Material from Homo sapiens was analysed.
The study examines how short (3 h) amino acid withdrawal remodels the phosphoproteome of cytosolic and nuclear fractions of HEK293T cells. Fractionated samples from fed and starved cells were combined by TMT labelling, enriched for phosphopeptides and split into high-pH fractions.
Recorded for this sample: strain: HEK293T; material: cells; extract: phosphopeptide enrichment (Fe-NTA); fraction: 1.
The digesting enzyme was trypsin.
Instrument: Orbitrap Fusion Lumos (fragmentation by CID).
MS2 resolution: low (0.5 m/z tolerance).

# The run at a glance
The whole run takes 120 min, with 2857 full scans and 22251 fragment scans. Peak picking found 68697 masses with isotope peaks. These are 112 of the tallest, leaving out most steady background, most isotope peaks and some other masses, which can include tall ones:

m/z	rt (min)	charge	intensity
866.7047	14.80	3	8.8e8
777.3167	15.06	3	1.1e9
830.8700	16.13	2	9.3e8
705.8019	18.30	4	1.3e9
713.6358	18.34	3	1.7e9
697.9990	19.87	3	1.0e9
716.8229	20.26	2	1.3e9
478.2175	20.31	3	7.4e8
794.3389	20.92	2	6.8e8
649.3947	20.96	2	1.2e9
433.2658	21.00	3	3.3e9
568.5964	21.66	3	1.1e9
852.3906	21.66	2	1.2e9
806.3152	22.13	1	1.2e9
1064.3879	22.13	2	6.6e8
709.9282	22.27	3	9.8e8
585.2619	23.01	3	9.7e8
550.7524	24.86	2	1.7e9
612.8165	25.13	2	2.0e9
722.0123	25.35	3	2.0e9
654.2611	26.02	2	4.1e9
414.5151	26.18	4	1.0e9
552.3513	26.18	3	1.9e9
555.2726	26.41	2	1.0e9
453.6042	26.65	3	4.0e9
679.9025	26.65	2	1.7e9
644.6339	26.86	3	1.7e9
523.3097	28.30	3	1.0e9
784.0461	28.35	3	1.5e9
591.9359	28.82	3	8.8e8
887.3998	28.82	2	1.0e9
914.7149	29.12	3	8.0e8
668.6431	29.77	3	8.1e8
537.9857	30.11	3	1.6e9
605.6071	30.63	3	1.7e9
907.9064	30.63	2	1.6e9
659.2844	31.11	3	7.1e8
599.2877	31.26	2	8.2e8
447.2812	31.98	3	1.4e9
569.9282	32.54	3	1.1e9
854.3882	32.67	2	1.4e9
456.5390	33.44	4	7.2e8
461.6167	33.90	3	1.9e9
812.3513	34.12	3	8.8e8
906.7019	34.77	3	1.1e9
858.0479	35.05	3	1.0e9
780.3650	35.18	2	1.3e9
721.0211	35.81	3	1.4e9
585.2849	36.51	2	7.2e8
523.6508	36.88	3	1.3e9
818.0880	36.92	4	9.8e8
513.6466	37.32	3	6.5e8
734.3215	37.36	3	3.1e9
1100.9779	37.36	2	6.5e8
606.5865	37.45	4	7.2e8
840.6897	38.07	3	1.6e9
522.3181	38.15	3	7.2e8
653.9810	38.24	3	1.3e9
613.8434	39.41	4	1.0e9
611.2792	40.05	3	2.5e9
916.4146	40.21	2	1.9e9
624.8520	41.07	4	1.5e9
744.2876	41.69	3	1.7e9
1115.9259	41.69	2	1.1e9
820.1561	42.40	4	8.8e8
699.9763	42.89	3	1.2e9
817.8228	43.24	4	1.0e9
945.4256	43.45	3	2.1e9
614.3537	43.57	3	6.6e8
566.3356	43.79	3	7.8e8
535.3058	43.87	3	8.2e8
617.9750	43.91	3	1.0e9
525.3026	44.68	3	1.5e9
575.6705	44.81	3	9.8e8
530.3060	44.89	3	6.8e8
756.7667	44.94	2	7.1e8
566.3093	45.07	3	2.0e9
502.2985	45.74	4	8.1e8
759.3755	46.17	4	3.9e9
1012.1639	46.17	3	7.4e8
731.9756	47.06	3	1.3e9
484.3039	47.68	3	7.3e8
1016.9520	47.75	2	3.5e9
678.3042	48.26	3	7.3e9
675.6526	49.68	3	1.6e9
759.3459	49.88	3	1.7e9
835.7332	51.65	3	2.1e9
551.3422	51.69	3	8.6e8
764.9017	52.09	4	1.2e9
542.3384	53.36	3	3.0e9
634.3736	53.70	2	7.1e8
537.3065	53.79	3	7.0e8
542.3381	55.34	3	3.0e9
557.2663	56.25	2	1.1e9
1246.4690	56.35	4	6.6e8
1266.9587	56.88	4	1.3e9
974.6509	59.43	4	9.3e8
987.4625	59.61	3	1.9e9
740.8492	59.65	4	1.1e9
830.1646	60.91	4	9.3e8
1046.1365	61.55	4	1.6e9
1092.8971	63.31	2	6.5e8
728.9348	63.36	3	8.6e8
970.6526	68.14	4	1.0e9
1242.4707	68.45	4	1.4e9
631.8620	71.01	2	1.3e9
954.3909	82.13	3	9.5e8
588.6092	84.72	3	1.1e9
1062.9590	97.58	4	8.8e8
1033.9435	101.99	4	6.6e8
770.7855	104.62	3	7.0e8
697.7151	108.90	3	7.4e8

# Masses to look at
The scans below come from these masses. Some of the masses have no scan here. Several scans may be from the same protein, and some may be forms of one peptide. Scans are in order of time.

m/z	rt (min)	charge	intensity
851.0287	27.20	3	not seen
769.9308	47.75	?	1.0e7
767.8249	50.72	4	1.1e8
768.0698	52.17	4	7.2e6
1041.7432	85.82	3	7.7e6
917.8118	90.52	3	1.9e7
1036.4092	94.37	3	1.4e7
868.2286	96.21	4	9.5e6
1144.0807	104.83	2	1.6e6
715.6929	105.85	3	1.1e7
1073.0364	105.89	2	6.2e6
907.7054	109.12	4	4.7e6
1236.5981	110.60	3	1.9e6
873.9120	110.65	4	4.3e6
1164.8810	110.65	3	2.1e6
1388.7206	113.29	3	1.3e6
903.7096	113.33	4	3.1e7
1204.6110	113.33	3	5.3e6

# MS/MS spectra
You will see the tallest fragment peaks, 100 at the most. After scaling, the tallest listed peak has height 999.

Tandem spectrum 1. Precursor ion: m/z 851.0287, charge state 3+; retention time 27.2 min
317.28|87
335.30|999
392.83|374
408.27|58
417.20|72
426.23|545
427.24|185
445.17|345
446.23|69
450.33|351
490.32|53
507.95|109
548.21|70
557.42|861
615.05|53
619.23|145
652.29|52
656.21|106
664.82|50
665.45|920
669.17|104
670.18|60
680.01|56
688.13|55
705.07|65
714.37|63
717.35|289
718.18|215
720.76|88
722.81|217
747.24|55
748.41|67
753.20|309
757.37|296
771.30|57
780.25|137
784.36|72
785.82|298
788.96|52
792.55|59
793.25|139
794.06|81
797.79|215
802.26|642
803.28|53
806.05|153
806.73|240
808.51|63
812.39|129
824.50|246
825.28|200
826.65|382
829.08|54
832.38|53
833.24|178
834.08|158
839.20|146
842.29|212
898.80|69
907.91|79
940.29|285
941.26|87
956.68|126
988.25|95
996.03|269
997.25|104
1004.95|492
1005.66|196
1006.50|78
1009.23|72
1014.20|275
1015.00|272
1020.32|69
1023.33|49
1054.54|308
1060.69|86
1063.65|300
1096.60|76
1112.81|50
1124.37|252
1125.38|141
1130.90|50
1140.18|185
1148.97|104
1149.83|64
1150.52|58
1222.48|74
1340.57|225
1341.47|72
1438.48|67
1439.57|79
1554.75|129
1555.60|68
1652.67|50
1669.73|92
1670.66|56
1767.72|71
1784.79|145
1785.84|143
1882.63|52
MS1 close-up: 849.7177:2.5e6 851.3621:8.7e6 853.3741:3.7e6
Likeliest peptide: [TMT6plex]-SQPPGEDS[Phospho]DTDVDDDSRPPGR - 98%
Assignments:
335.30: y6^2
665.45: y12^2
557.42: y10^2
426.23: y4
826.65: b13^2
392.83: y7^2
450.33: y8^2
445.17: b2
1063.65: b17^2
757.37: y14-H3PO4^2
940.29: b7
1014.20: y9 or b17-H3PO4^2
1124.37: b9-H3PO4
806.73: y14^2
1340.57: b11-H3PO4
722.81: y13^2
1005.66: y18^2
427.24: y4+i
1140.18: b20-H3PO4^2
619.23: y16^3
1125.38: b9-H3PO4+i
956.68: y17^2 or y18-H3PO4^2
507.95: y9^2
656.21: y12-H2O^2
669.17: y6
1669.73: b14-H3PO4
720.76: b12-H3PO4^2
941.26: b7+i
317.28: b1
1439.57: b12-H3PO4
907.91: y17-H3PO4^2
1222.48: b9
784.36: y7
1341.47: b11-H3PO4+i
1009.23: b8-H3PO4
417.20: a2
1767.72: b14
548.21: y10-H2O^2
446.23: b2+i
1438.48: b11
670.18: y6+i
408.27: y4-H2O
1670.66: b14-H3PO4+i
652.29: y6-NH3
1882.63: b15
1652.67: b13

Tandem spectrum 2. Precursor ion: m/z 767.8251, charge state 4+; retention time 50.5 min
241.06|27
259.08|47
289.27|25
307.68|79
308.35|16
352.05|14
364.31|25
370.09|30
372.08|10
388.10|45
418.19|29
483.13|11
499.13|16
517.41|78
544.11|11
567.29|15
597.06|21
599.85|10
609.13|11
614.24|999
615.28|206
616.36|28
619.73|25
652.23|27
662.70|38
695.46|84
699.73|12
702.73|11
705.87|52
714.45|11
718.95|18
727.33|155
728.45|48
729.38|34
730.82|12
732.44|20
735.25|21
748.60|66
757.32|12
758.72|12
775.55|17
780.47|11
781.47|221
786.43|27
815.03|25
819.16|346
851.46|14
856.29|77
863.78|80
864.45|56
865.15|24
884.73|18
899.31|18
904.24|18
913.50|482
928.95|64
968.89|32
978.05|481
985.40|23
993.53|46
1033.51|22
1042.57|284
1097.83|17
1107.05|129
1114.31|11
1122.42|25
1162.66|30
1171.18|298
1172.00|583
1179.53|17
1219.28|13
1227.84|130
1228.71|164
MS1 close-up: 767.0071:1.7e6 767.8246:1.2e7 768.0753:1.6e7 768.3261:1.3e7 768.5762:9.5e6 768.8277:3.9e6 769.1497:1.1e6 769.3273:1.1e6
Likeliest peptide: [TMT6plex]-SQTTTERDS[Phospho]DT[Phospho]DVEEEELPVENR - 80% / [TMT6plex]-S[Phospho]QT[Phospho]TTERDSDTDVEEEELPVENR - 5%
Assignments for the first candidate:
614.24: y5
913.50: b13^2
978.05: b14^2
1171.18: b17^2
1042.57: b15^2
615.28: y5+i
727.33: y6
1227.84: b18^2 or b19-H3PO4^2
1107.05: b16^2
863.78: b12^2
307.68: y5^2
856.29: y7
928.95: b14-H3PO4^2
864.45: b13-H3PO4^2
728.45: y6+i
259.08: y4^2
993.53: b15-H3PO4^2
418.19: y3
364.31: y6^2
815.03: b12-H3PO4^2
1122.42: b17-H3PO4^2
985.40: y8
1033.51: b7

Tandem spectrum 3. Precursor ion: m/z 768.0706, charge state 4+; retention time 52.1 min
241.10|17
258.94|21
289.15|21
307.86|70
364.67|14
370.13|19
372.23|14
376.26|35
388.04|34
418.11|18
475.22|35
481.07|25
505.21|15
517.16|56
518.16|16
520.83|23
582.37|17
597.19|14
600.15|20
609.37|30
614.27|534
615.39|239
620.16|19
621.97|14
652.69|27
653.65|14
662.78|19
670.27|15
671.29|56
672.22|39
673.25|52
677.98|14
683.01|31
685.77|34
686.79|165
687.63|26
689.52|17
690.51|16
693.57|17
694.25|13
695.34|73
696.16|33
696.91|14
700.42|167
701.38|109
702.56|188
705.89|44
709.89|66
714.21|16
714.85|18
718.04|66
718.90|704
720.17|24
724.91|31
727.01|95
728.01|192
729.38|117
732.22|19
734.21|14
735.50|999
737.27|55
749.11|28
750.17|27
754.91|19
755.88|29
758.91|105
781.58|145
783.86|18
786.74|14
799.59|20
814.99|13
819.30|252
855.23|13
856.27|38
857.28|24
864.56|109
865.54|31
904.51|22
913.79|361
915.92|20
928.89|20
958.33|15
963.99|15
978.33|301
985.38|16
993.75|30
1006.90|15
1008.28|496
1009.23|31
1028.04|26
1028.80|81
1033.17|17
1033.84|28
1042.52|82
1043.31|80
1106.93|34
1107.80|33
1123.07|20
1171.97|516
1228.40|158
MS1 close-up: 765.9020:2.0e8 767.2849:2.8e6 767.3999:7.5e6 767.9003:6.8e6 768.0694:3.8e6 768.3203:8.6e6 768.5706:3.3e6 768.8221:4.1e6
Likeliest peptide: [TMT6plex]-SQ[Deamidated]TT[Phospho]TERDS[Phospho]DTDVEEEELPVENR - 25% / [TMT6plex]-SQTTTERDS[Phospho]DT[Phospho]DVEEEELPVENR via the M+1 peak - 10% / [TMT6plex]-S[Phospho]QTTTERDS[Phospho]DTDVEEEELPVENR via the M+1 peak - 10% / [TMT6plex]-S[Phospho]QT[Phospho]TTERDSDTDVEEEELPVENR via the M+1 peak - 5%
Assignments for the first candidate:
614.27: y5
1171.97: b17^2
913.79: b13^2
978.33: y16^2 or b14^2
615.39: y5+i
728.01: b4
1228.40: b18^2
729.38: y12^2
864.56: b13-H3PO4^2 or b12^2
727.01: y6
1042.52: b15^2
517.16: y4
856.27: y7
993.75: b15-H3PO4^2
857.28: y7+i
258.94: y4^2
518.16: y4+i

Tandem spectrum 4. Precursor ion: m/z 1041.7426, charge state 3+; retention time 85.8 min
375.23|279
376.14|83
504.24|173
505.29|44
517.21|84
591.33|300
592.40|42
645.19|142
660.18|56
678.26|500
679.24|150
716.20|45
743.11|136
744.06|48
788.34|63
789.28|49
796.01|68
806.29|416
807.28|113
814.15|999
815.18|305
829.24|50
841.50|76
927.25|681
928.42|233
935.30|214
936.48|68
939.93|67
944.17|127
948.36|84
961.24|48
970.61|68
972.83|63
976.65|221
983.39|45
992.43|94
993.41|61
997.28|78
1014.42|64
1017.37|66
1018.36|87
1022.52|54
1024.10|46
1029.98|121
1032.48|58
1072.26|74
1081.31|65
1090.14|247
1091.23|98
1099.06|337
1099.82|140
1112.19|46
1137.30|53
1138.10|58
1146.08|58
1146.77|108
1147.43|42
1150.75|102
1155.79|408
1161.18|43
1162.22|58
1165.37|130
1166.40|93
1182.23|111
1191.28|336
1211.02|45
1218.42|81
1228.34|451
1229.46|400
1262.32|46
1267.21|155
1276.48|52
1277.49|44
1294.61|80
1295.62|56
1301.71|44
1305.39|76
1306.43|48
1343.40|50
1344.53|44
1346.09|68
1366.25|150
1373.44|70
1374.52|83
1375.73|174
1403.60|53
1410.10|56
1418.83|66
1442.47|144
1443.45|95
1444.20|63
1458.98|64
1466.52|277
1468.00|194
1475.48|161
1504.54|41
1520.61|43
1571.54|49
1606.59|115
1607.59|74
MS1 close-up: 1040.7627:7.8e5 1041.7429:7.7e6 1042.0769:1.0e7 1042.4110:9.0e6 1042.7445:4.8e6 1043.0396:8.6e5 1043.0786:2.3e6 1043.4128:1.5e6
Likeliest peptide: [Acetyl]-M[Oxidation]EDT[Phospho]QAIDWDVEEEEETEQSSESLR - 99%
Assignments:
814.15: b6
927.25: b7
678.26: y6
1228.34: b9
806.29: y7
1155.79: y19^2
1229.46: b9+i
1099.06: y18^2
1191.28: y20^2
815.18: b6+i
591.33: y5
375.23: y3
1466.52: b24-H2O^2 or b24-NH3^2
928.42: b7+i
935.30: y8
1468.00: y24^2
504.24: y4
1475.48: b24^2
1267.21: b20^2
679.24: y6+i
1442.47: b11
645.19: b5-H3PO4
743.11: b5
1165.37: y10
807.28: y7+i
1443.45: b11+i
1166.40: y10+i
1018.36: y9-H2O
948.36: y16^2
376.14: y3+i
1218.42: b20-H3PO4^2
1294.61: y11
936.48: y8+i
788.34: y7-H2O
660.18: y6-H2O
1295.62: y11+i
1276.48: y11-H2O
829.24: b7-H3PO4
1343.40: b10
1571.54: b12
744.06: b5+i
716.20: b6-H3PO4
505.29: y4+i
1147.43: y10-H2O
592.40: y5+i

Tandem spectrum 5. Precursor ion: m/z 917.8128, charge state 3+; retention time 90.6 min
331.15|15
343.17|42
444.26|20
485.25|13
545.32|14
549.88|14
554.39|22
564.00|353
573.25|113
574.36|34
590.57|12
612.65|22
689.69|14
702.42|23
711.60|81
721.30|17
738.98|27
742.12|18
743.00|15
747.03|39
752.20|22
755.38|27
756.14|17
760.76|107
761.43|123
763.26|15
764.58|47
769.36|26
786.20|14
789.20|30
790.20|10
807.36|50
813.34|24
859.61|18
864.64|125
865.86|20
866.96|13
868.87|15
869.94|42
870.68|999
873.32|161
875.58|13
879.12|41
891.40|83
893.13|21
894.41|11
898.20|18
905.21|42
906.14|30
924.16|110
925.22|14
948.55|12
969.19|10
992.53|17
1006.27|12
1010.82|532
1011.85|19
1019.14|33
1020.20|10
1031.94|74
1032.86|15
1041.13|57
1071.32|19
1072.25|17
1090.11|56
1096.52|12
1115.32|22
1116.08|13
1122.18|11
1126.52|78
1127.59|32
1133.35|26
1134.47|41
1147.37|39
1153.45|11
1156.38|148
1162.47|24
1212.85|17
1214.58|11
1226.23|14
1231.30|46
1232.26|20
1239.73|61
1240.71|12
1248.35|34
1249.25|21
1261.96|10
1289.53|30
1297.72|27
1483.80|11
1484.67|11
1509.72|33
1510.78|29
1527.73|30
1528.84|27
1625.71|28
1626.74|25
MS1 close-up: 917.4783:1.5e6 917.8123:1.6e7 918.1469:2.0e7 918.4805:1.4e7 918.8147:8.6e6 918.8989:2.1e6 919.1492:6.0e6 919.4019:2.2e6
Likeliest peptide: [TMT6plex]-TLEPVK[TMT6plex]PPTVPNDYMTS[Phospho]PAR - 90% / [TMT6plex]-TLEPVK[TMT6plex]PPTVPNDYMT[Phospho]SPAR - 5%
Assignments for the first candidate:
564.00: b6^2
1156.38: b17-H3PO4^2
761.43: b10^2
573.25: b3
924.16: b13^2
711.60: b9^2
1126.52: b6
1041.13: y17-H3PO4^2
1090.11: y17^2
807.36: y7-H3PO4
1231.30: y10
905.21: y7
343.17: y3
1134.47: y9
574.36: b3+i
1127.59: b6+i
906.14: y7+i
1527.73: y14-H3PO4
1625.71: y14
1528.84: y14-H3PO4+i
1133.35: y10-H3PO4
769.36: b5
1626.74: y14+i
813.34: y14^2
1232.26: y10+i

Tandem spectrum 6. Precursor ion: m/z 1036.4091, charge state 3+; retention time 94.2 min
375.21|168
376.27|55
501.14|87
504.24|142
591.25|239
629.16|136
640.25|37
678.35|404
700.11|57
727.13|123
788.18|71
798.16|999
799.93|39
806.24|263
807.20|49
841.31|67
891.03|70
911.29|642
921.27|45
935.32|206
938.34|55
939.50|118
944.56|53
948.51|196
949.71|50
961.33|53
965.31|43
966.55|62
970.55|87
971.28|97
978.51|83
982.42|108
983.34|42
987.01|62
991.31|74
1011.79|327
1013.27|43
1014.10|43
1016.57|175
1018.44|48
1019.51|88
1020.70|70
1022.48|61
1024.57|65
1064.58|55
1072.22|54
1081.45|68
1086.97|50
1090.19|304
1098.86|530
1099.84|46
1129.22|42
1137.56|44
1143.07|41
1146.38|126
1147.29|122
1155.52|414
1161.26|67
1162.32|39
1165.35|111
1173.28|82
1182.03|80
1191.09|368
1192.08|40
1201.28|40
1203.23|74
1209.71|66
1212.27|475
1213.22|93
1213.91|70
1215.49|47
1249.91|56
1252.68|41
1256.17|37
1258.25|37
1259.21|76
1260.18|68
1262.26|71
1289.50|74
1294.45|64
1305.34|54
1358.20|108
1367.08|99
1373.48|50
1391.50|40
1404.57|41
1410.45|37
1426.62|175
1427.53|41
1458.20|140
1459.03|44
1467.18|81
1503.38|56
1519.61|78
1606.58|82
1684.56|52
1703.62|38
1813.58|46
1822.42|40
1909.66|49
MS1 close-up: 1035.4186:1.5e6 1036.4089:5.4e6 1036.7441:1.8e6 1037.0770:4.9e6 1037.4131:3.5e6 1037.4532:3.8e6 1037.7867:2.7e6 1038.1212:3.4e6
Compared with scan 4, this peptide measures about 16.00 Da lighter. The peaks in common include scan 4's y7, y8, y10, y11, y16^2, y18^2, y19^2 and y20^2. Moved by the same mass: that scan's b5 to 727.13, b6 to 798.16, b7 to 911.29, b9 to 1212.27, b11 to 1426.62.
Likeliest peptide: [Acetyl]-MEDT[Phospho]QAIDWDVEEEEETEQSSESLR - 99%
Assignments:
798.16: b6
911.29: b7
1098.86: y18^2
1212.27: b9
1155.52: y19^2
678.35: y6
1191.09: y20^2
806.24: y7
591.25: y5
935.32: y8
948.51: y16^2
1426.62: b11
375.21: y3
504.24: y4
1458.20: b24-H2O^2
629.16: b5-H3PO4
1146.38: y19-H2O^2
727.13: b5
939.50: y16-H2O^2
1165.35: y10
1358.20: b22-H2O^2
1367.08: b22^2
1213.22: b9+i
1019.51: y9-NH3
501.14: b4-H3PO4
1467.18: b24^2
1182.03: y20-H2O^2
891.03: y15^2
1020.70: y9-NH3+i
841.31: y14^2
1294.45: y11
700.11: b6-H3PO4
376.27: y3+i
1684.56: b13
1086.97: b17^2
807.20: y7+i
1018.44: y9-H2O
1215.49: b19^2
1813.58: b14
1427.53: b11+i
1410.45: b23^2

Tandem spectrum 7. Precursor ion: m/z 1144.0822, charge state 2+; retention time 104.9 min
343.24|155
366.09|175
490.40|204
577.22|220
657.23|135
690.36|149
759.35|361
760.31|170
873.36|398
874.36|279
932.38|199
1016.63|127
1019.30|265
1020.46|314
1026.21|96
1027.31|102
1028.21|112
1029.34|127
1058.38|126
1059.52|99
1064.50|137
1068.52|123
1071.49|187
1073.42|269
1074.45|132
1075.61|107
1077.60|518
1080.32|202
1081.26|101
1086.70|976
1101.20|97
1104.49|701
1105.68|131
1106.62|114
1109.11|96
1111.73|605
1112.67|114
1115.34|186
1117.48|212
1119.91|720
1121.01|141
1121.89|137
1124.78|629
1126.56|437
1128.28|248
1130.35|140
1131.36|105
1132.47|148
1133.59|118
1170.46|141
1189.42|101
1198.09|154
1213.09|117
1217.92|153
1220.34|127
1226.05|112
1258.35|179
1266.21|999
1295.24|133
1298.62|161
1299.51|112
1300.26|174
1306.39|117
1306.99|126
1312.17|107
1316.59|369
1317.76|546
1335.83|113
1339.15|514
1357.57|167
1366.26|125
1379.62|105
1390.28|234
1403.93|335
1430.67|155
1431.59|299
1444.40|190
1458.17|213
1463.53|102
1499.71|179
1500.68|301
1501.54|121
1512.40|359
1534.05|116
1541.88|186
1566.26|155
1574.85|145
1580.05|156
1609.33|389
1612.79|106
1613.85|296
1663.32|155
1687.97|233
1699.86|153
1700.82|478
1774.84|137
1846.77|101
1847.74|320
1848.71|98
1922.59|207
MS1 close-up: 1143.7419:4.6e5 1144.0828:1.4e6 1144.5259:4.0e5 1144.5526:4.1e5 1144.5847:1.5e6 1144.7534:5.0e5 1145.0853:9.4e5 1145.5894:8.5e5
Likeliest peptide: [TMT6plex]-LFSLS[Phospho]NPSLSTTNLSGPSR - 65% / [TMT6plex]-LFSLSNPSLS[Phospho]TTNLSGPSR - 10% / [TMT6plex]-LFSLSNPS[Phospho]LSTTNLSGPSR - 10%
Assignments for the first candidate:
873.36: b6-H3PO4
1316.59: y13
759.35: b5-H3PO4
874.36: b6-H3PO4+i
577.22: b3
490.40: b2
932.38: y9
1499.71: y15-H3PO4
760.31: b5-H3PO4+i
343.24: b1
1430.67: y14
1699.86: y17-H3PO4
690.36: b4
1132.47: y11
1068.52: b7
1133.59: y11+i
1612.79: y16-H3PO4

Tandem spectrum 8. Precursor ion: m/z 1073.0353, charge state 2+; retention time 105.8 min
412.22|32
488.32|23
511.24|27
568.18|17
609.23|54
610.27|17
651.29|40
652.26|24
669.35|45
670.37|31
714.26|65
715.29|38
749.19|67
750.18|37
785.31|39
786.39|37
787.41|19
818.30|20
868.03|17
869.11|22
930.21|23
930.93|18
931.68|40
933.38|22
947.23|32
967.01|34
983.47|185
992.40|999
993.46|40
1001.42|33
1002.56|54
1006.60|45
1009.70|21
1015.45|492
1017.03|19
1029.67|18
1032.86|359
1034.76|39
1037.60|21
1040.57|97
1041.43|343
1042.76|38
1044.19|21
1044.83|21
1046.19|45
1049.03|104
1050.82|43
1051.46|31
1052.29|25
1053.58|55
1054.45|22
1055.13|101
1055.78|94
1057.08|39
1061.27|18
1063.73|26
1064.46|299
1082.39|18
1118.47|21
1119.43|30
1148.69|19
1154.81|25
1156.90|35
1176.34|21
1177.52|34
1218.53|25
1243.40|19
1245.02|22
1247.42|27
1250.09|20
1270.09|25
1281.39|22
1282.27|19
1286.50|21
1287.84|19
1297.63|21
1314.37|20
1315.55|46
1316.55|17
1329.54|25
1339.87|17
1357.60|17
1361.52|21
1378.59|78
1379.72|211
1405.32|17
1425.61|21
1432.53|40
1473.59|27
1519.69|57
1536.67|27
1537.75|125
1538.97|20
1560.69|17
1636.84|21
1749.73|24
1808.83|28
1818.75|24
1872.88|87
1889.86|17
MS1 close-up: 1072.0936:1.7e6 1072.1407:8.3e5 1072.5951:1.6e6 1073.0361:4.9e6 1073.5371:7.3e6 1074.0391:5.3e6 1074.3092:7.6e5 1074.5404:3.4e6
Likeliest peptide: [TMT6plex]-S[Phospho]LVGTPYWM[Oxidation]APELISR - 90%
Assignments:
1872.88: b15-H3PO4
1378.59: y11
749.19: b5-H2O
714.26: y6
1519.69: y13-NH3
609.23: b3
669.35: b5-H3PO4
785.31: y7
715.29: y6+i
750.18: b5-H2O+i
412.22: b2-H3PO4
1536.67: y13
511.24: b3-H3PO4
488.32: y4
1118.47: y9
1361.52: y11-NH3
818.30: y14^2
568.18: b4-H3PO4
610.27: b3+i

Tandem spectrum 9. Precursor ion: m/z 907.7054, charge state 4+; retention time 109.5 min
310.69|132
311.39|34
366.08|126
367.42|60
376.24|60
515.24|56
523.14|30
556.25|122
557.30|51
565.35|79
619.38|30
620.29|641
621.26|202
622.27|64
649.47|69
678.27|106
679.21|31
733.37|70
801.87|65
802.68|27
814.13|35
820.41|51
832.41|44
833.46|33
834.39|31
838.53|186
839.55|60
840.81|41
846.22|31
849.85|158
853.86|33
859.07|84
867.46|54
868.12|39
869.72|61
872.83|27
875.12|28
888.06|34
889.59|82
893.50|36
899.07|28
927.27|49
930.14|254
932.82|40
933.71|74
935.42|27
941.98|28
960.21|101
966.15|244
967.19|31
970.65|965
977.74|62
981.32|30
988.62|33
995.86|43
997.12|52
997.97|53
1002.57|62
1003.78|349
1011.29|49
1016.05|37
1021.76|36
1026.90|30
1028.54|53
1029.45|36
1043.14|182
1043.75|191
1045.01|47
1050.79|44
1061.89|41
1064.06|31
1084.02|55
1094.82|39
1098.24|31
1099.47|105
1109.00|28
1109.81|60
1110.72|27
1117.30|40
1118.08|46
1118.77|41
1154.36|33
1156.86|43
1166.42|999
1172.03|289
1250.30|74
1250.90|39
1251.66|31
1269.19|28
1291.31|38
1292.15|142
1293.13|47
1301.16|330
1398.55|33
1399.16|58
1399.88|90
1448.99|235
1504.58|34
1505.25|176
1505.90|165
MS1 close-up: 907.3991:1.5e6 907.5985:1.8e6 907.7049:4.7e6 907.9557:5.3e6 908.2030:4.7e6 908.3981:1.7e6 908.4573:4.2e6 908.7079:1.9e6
Likeliest peptide: [TMT6plex]-AQPFGFIDS[Phospho]DTDAEEERIPATPVVIPM[Oxidation]K[TMT6plex] - 50% / [TMT6plex]-AQPFGFIDSDT[Phospho]DAEEERIPATPVVIPM[Oxidation]K[TMT6plex] - 25% / [TMT6plex]-AQPFGFIDSDTDAEEERIPAT[Phospho]PVVIPM[Oxidation]K[TMT6plex] - 15%
Assignments for the first candidate:
1166.42: b18^2
620.29: y3
621.26: y3+i
1505.90: b12-H3PO4
310.69: y3^2
733.37: y4
977.74: y15^2
376.24: y1
1028.54: y7
832.41: y5
1117.30: b18-H3PO4^2
1029.45: y7+i

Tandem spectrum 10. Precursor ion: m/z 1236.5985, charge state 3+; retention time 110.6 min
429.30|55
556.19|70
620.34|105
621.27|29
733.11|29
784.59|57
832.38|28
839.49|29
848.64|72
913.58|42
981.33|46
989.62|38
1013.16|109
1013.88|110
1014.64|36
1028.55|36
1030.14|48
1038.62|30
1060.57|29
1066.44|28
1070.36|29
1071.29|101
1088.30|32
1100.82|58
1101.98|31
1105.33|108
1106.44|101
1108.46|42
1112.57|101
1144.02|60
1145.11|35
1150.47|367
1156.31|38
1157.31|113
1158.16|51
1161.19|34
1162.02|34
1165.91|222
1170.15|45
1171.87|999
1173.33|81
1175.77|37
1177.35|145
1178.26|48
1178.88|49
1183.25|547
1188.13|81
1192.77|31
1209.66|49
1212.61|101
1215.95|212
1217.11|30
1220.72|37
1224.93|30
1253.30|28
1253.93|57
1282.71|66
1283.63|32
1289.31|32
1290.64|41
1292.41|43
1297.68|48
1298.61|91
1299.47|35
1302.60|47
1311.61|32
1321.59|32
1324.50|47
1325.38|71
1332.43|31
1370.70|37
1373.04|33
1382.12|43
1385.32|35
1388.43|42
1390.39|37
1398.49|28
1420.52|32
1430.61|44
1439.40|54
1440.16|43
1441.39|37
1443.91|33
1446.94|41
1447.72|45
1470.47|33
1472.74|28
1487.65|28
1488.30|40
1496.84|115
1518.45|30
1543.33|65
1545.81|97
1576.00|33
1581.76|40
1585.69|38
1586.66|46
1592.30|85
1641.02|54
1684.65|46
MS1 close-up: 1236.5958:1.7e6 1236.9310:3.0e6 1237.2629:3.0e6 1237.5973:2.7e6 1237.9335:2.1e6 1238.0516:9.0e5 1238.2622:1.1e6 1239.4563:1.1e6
Likeliest peptide: [TMT6plex]-AQPFGFIDS[Phospho]DTDAEEERIPAT[Phospho]PVVIPM[Oxidation]K[TMT6plex] - 55% / [TMT6plex]-AQPFGFIDSDT[Phospho]DAEEERIPAT[Phospho]PVVIPM[Oxidation]K[TMT6plex] - 15% / [TMT6plex]-AQPFGFIDS[Phospho]DT[Phospho]DAEEERIPATPVVIPM[Oxidation]K[TMT6plex] - 15%
Assignments for the first candidate:
1165.91: b19-H3PO4^2 or b18^2
1157.31: b18-H2O^2
620.34: y3
1112.57: y18-H3PO4^2
429.30: b2
1439.40: b24-H3PO4^2
1209.66: y8
1488.30: b24^2
1585.69: b12-H2O
1028.55: y7
1161.19: y18^2
1060.57: b17-H3PO4^2
621.27: y3+i
1253.30: y20-H3PO4^2
832.38: y5

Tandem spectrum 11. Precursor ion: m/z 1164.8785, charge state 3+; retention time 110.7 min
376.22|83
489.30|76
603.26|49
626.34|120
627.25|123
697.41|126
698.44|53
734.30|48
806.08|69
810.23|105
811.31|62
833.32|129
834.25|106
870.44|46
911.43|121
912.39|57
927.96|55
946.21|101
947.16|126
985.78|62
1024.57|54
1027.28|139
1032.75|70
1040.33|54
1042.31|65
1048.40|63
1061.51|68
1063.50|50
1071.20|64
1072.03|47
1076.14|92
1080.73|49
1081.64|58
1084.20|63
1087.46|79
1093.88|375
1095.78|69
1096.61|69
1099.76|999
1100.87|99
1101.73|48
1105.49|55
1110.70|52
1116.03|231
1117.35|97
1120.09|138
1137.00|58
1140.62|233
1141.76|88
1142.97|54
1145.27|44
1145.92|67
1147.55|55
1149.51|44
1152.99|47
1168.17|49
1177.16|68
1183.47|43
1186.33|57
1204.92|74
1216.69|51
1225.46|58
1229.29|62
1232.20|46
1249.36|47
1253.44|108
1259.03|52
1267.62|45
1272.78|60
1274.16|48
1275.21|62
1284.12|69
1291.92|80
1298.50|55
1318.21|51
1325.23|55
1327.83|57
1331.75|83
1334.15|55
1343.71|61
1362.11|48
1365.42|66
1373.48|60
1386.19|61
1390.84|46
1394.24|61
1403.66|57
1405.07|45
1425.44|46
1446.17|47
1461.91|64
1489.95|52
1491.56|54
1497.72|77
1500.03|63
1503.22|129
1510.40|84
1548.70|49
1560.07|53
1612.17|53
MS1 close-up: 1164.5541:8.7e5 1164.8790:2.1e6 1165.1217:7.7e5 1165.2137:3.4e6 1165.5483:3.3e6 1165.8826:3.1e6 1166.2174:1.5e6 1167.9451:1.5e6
Likeliest peptide: [TMT6plex]-SQASMVINS[Phospho]DT[Phospho]DDEEEVSAALTLAHLK[TMT6plex] - 95%
Assignments:
1120.09: b17^2
833.32: b6
697.41: y4
627.25: y10^2
911.43: y6
626.34: y3
1253.44: y10
810.23: y5
946.21: b7
1076.14: y17^2
1510.40: b26-H3PO4^2
376.22: y1
489.30: y2
811.31: y5+i
912.39: y6+i
927.96: y15^2
1024.57: y7
698.44: y4+i
603.26: b4
734.30: b5
1274.16: y20^2
870.44: y14^2

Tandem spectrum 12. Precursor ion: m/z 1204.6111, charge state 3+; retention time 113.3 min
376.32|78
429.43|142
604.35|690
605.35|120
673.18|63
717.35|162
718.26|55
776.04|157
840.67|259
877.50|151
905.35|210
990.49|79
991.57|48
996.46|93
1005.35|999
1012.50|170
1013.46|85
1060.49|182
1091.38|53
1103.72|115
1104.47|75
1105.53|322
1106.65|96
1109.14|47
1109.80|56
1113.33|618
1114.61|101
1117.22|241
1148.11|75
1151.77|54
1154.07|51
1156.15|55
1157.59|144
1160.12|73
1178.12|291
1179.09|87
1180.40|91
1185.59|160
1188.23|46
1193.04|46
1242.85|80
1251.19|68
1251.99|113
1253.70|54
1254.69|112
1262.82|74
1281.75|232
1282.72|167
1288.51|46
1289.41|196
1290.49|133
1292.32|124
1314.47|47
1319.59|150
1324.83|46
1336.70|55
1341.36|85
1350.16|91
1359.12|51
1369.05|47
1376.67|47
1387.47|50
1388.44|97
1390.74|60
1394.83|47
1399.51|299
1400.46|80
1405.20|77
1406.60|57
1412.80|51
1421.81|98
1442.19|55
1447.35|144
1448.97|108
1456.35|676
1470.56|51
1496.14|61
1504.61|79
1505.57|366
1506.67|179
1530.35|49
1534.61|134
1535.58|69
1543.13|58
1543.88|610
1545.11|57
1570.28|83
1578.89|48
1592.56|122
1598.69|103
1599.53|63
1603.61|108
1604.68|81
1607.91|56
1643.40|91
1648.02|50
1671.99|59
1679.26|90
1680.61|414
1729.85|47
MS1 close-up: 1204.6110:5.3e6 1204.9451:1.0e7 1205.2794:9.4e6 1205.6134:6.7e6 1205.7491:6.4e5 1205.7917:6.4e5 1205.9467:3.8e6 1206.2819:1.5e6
Likeliest peptide: [TMT6plex]-AQPFGFIDS[Phospho]DTDAEEERIPATPVVIPMK[TMT6plex] - 70% / [TMT6plex]-AQPFGFIDSDT[Phospho]DAEEERIPATPVVIPMK[TMT6plex] - 25%
Assignments for the first candidate:
1005.35: y16^2
604.35: y3
1113.33: y18^2
1543.88: y25^2
1505.57: b12-H3PO4
1105.53: b8
1399.51: b24-H3PO4^2
840.67: y13^2
1117.22: b18-H3PO4^2
1281.75: y10
905.35: y14^2
1060.49: b17-H3PO4^2
1506.67: b12-H3PO4+i
1012.50: y7
1282.72: y10+i
717.35: y4
776.04: y12^2
877.50: b6
1592.56: y26^2
605.35: y3+i
1251.99: b21-H3PO4^2
1603.61: b12
1106.65: b8+i
1350.16: b23-H3PO4^2
1013.46: y7+i
1570.28: b27-H3PO4^2
1604.68: b12+i
990.49: b7
376.32: y1
1262.82: y21-H3PO4^2
673.18: b4
1390.74: b11-H3PO4
718.26: y4+i
1387.47: b10
991.57: b7+i
1394.83: y11

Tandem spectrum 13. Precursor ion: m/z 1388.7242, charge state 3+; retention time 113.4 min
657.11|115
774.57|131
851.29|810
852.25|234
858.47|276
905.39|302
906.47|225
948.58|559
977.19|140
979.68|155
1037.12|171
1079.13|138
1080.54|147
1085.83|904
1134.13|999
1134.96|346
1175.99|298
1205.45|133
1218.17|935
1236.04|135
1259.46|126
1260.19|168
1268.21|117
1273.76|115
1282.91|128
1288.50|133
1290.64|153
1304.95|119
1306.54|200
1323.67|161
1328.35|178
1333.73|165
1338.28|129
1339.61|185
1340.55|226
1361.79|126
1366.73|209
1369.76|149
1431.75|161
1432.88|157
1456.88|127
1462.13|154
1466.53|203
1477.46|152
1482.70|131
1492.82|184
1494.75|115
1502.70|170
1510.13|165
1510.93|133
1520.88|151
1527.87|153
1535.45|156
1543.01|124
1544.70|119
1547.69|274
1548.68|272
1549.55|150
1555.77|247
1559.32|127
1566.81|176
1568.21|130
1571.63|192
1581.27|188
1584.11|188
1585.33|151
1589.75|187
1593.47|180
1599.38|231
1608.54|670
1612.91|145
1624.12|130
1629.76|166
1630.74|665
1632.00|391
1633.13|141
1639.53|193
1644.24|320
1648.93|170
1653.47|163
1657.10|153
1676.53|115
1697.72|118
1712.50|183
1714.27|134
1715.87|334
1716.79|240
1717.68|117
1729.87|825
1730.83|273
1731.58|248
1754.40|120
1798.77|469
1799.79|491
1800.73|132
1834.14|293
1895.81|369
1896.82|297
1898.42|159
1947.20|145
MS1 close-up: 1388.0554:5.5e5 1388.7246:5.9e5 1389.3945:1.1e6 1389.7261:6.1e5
Likeliest peptide: [TMT6plex]-SQLSFLPTEAQAQVS[Phospho]PPPPYPAPQELTQPLLQQPR via the M+1 peak - 50% / [TMT6plex]-SQ[Deamidated]LSFLPTEAQAQVS[Phospho]PPPPYPAPQELTQPLLQQPR - 25% / [TMT6plex]-SQLSFLPTEAQAQ[Deamidated]VS[Phospho]PPPPYPAPQELTQPLLQQPR - 10%
Assignments for the first candidate:
1134.13: y20^2
1085.83: y19^2
1729.87: b14
851.29: y7
1630.74: b13
1799.79: b15-H3PO4+i
1798.77: b15-H3PO4
1895.81: b16-H3PO4
1715.87: y15
905.39: b6
858.47: y15^2
1547.69: y13
1730.83: b14+i
1548.68: y13+i
1716.79: y15+i
852.25: y7+i
906.47: b6+i
1366.73: y24^2
1581.27: y28^2
1037.12: y18^2 or b17-H2O^2
1502.70: b12
1629.76: y29^2
1431.75: b11
1432.88: b11+i
1080.54: y9
1754.40: y32-H3PO4^2

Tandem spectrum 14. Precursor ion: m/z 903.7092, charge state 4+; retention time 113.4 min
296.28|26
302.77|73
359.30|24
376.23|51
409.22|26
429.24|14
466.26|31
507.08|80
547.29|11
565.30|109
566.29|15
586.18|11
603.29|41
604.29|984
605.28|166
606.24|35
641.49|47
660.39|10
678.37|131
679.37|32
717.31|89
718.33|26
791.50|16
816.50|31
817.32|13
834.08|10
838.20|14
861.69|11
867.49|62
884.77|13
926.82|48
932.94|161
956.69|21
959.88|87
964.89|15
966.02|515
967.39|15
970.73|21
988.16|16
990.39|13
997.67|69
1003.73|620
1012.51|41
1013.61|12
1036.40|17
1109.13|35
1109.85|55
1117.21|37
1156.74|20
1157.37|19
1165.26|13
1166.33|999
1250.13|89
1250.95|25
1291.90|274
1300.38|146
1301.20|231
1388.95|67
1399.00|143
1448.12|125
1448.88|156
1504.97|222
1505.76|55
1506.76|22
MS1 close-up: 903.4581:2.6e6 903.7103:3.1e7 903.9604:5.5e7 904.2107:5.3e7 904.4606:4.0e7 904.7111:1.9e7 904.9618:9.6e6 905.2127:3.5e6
Likeliest peptide: [TMT6plex]-AQPFGFIDS[Phospho]DTDAEEERIPATPVVIPMK[TMT6plex] - 65% / [TMT6plex]-AQPFGFIDSDT[Phospho]DAEEERIPATPVVIPMK[TMT6plex] - 30% / [TMT6plex]-AQPFGFIDSDTDAEEERIPAT[Phospho]PVVIPMK[TMT6plex] - 5%
Assignments for the first candidate:
1166.33: b18^2
604.29: y3
1291.90: b21-H2O^2 or b21-NH3^2
1504.97: b25^2
605.28: y3+i
1300.38: b21^2 or b22-H3PO4^2
1399.00: b24-H3PO4^2 or b23^2
1448.12: b24^2
1250.13: b20^2
717.31: y4
302.77: y3^2
376.23: y1
641.49: y10^2
1012.51: y7
1117.21: b18-H3PO4^2
816.50: y5
718.33: y4+i
817.32: y5+i
1013.61: y7+i

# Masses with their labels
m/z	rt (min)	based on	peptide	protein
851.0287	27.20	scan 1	[TMT6plex]-SQPPGEDS[Phospho]DTDVDDDSRPPGR	MDC1
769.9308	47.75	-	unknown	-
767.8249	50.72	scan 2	[TMT6plex]-SQTTTERDS[Phospho]DT[Phospho]DVEEEELPVENR (site uncertain)	MDC1
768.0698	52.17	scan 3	[TMT6plex]-SQ[Deamidated]TT[Phospho]TERDS[Phospho]DTDVEEEELPVENR (only a guess)	MDC1, if the peptide is right
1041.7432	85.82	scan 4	[Acetyl]-M[Oxidation]EDT[Phospho]QAIDWDVEEEEETEQSSESLR	MDC1
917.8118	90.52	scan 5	[TMT6plex]-TLEPVK[TMT6plex]PPTVPNDYMTS[Phospho]PAR (site uncertain)	ABI1
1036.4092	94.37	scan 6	[Acetyl]-MEDT[Phospho]QAIDWDVEEEEETEQSSESLR	MDC1
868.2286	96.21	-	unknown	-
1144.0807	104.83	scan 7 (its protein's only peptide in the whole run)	[TMT6plex]-LFSLS[Phospho]NPSLSTTNLSGPSR (site uncertain)	CRTC3 (rests on one peptide)
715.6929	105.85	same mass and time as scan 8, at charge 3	[TMT6plex]-S[Phospho]LVGTPYWM[Oxidation]APELISR	PAK4
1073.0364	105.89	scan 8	[TMT6plex]-S[Phospho]LVGTPYWM[Oxidation]APELISR	PAK4
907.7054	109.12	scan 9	[TMT6plex]-AQPFGFIDS[Phospho]DTDAEEERIPATPVVIPM[Oxidation]K[TMT6plex] (site uncertain)	MDC1
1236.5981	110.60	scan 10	[TMT6plex]-AQPFGFIDS[Phospho]DTDAEEERIPAT[Phospho]PVVIPM[Oxidation]K[TMT6plex] (site uncertain)	MDC1
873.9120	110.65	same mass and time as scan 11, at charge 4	[TMT6plex]-SQASMVINS[Phospho]DT[Phospho]DDEEEVSAALTLAHLK[TMT6plex]	MDC1
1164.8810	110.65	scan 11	[TMT6plex]-SQASMVINS[Phospho]DT[Phospho]DDEEEVSAALTLAHLK[TMT6plex]	MDC1
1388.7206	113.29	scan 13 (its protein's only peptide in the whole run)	[TMT6plex]-SQLSFLPTEAQAQVS[Phospho]PPPPYPAPQELTQPLLQQPR via the M+1 peak (uncertain)	CRTC3 (rests on one peptide)
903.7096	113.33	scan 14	[TMT6plex]-AQPFGFIDS[Phospho]DTDAEEERIPATPVVIPMK[TMT6plex] (site uncertain)	MDC1
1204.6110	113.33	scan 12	[TMT6plex]-AQPFGFIDS[Phospho]DTDAEEERIPATPVVIPMK[TMT6plex] (site uncertain)	MDC1

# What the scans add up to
- Scans 1, 2, 4, 6, 9, 10, 11, 12 and 14: 5 peptides of Mediator of DNA damage checkpoint protein 1 (MDC1, Q14676). These scans cover residues 1-25, 292-312, 321-348, 394-420 and 445-467 of its 2089 residues. Scan 3 may belong here too.
- Scans 7 and 13: 2 peptides of CREB-regulated transcription coactivator 3 (CRTC3, Q6UUV7). These scans cover residues 366-384 and 429-463 of its 619 residues.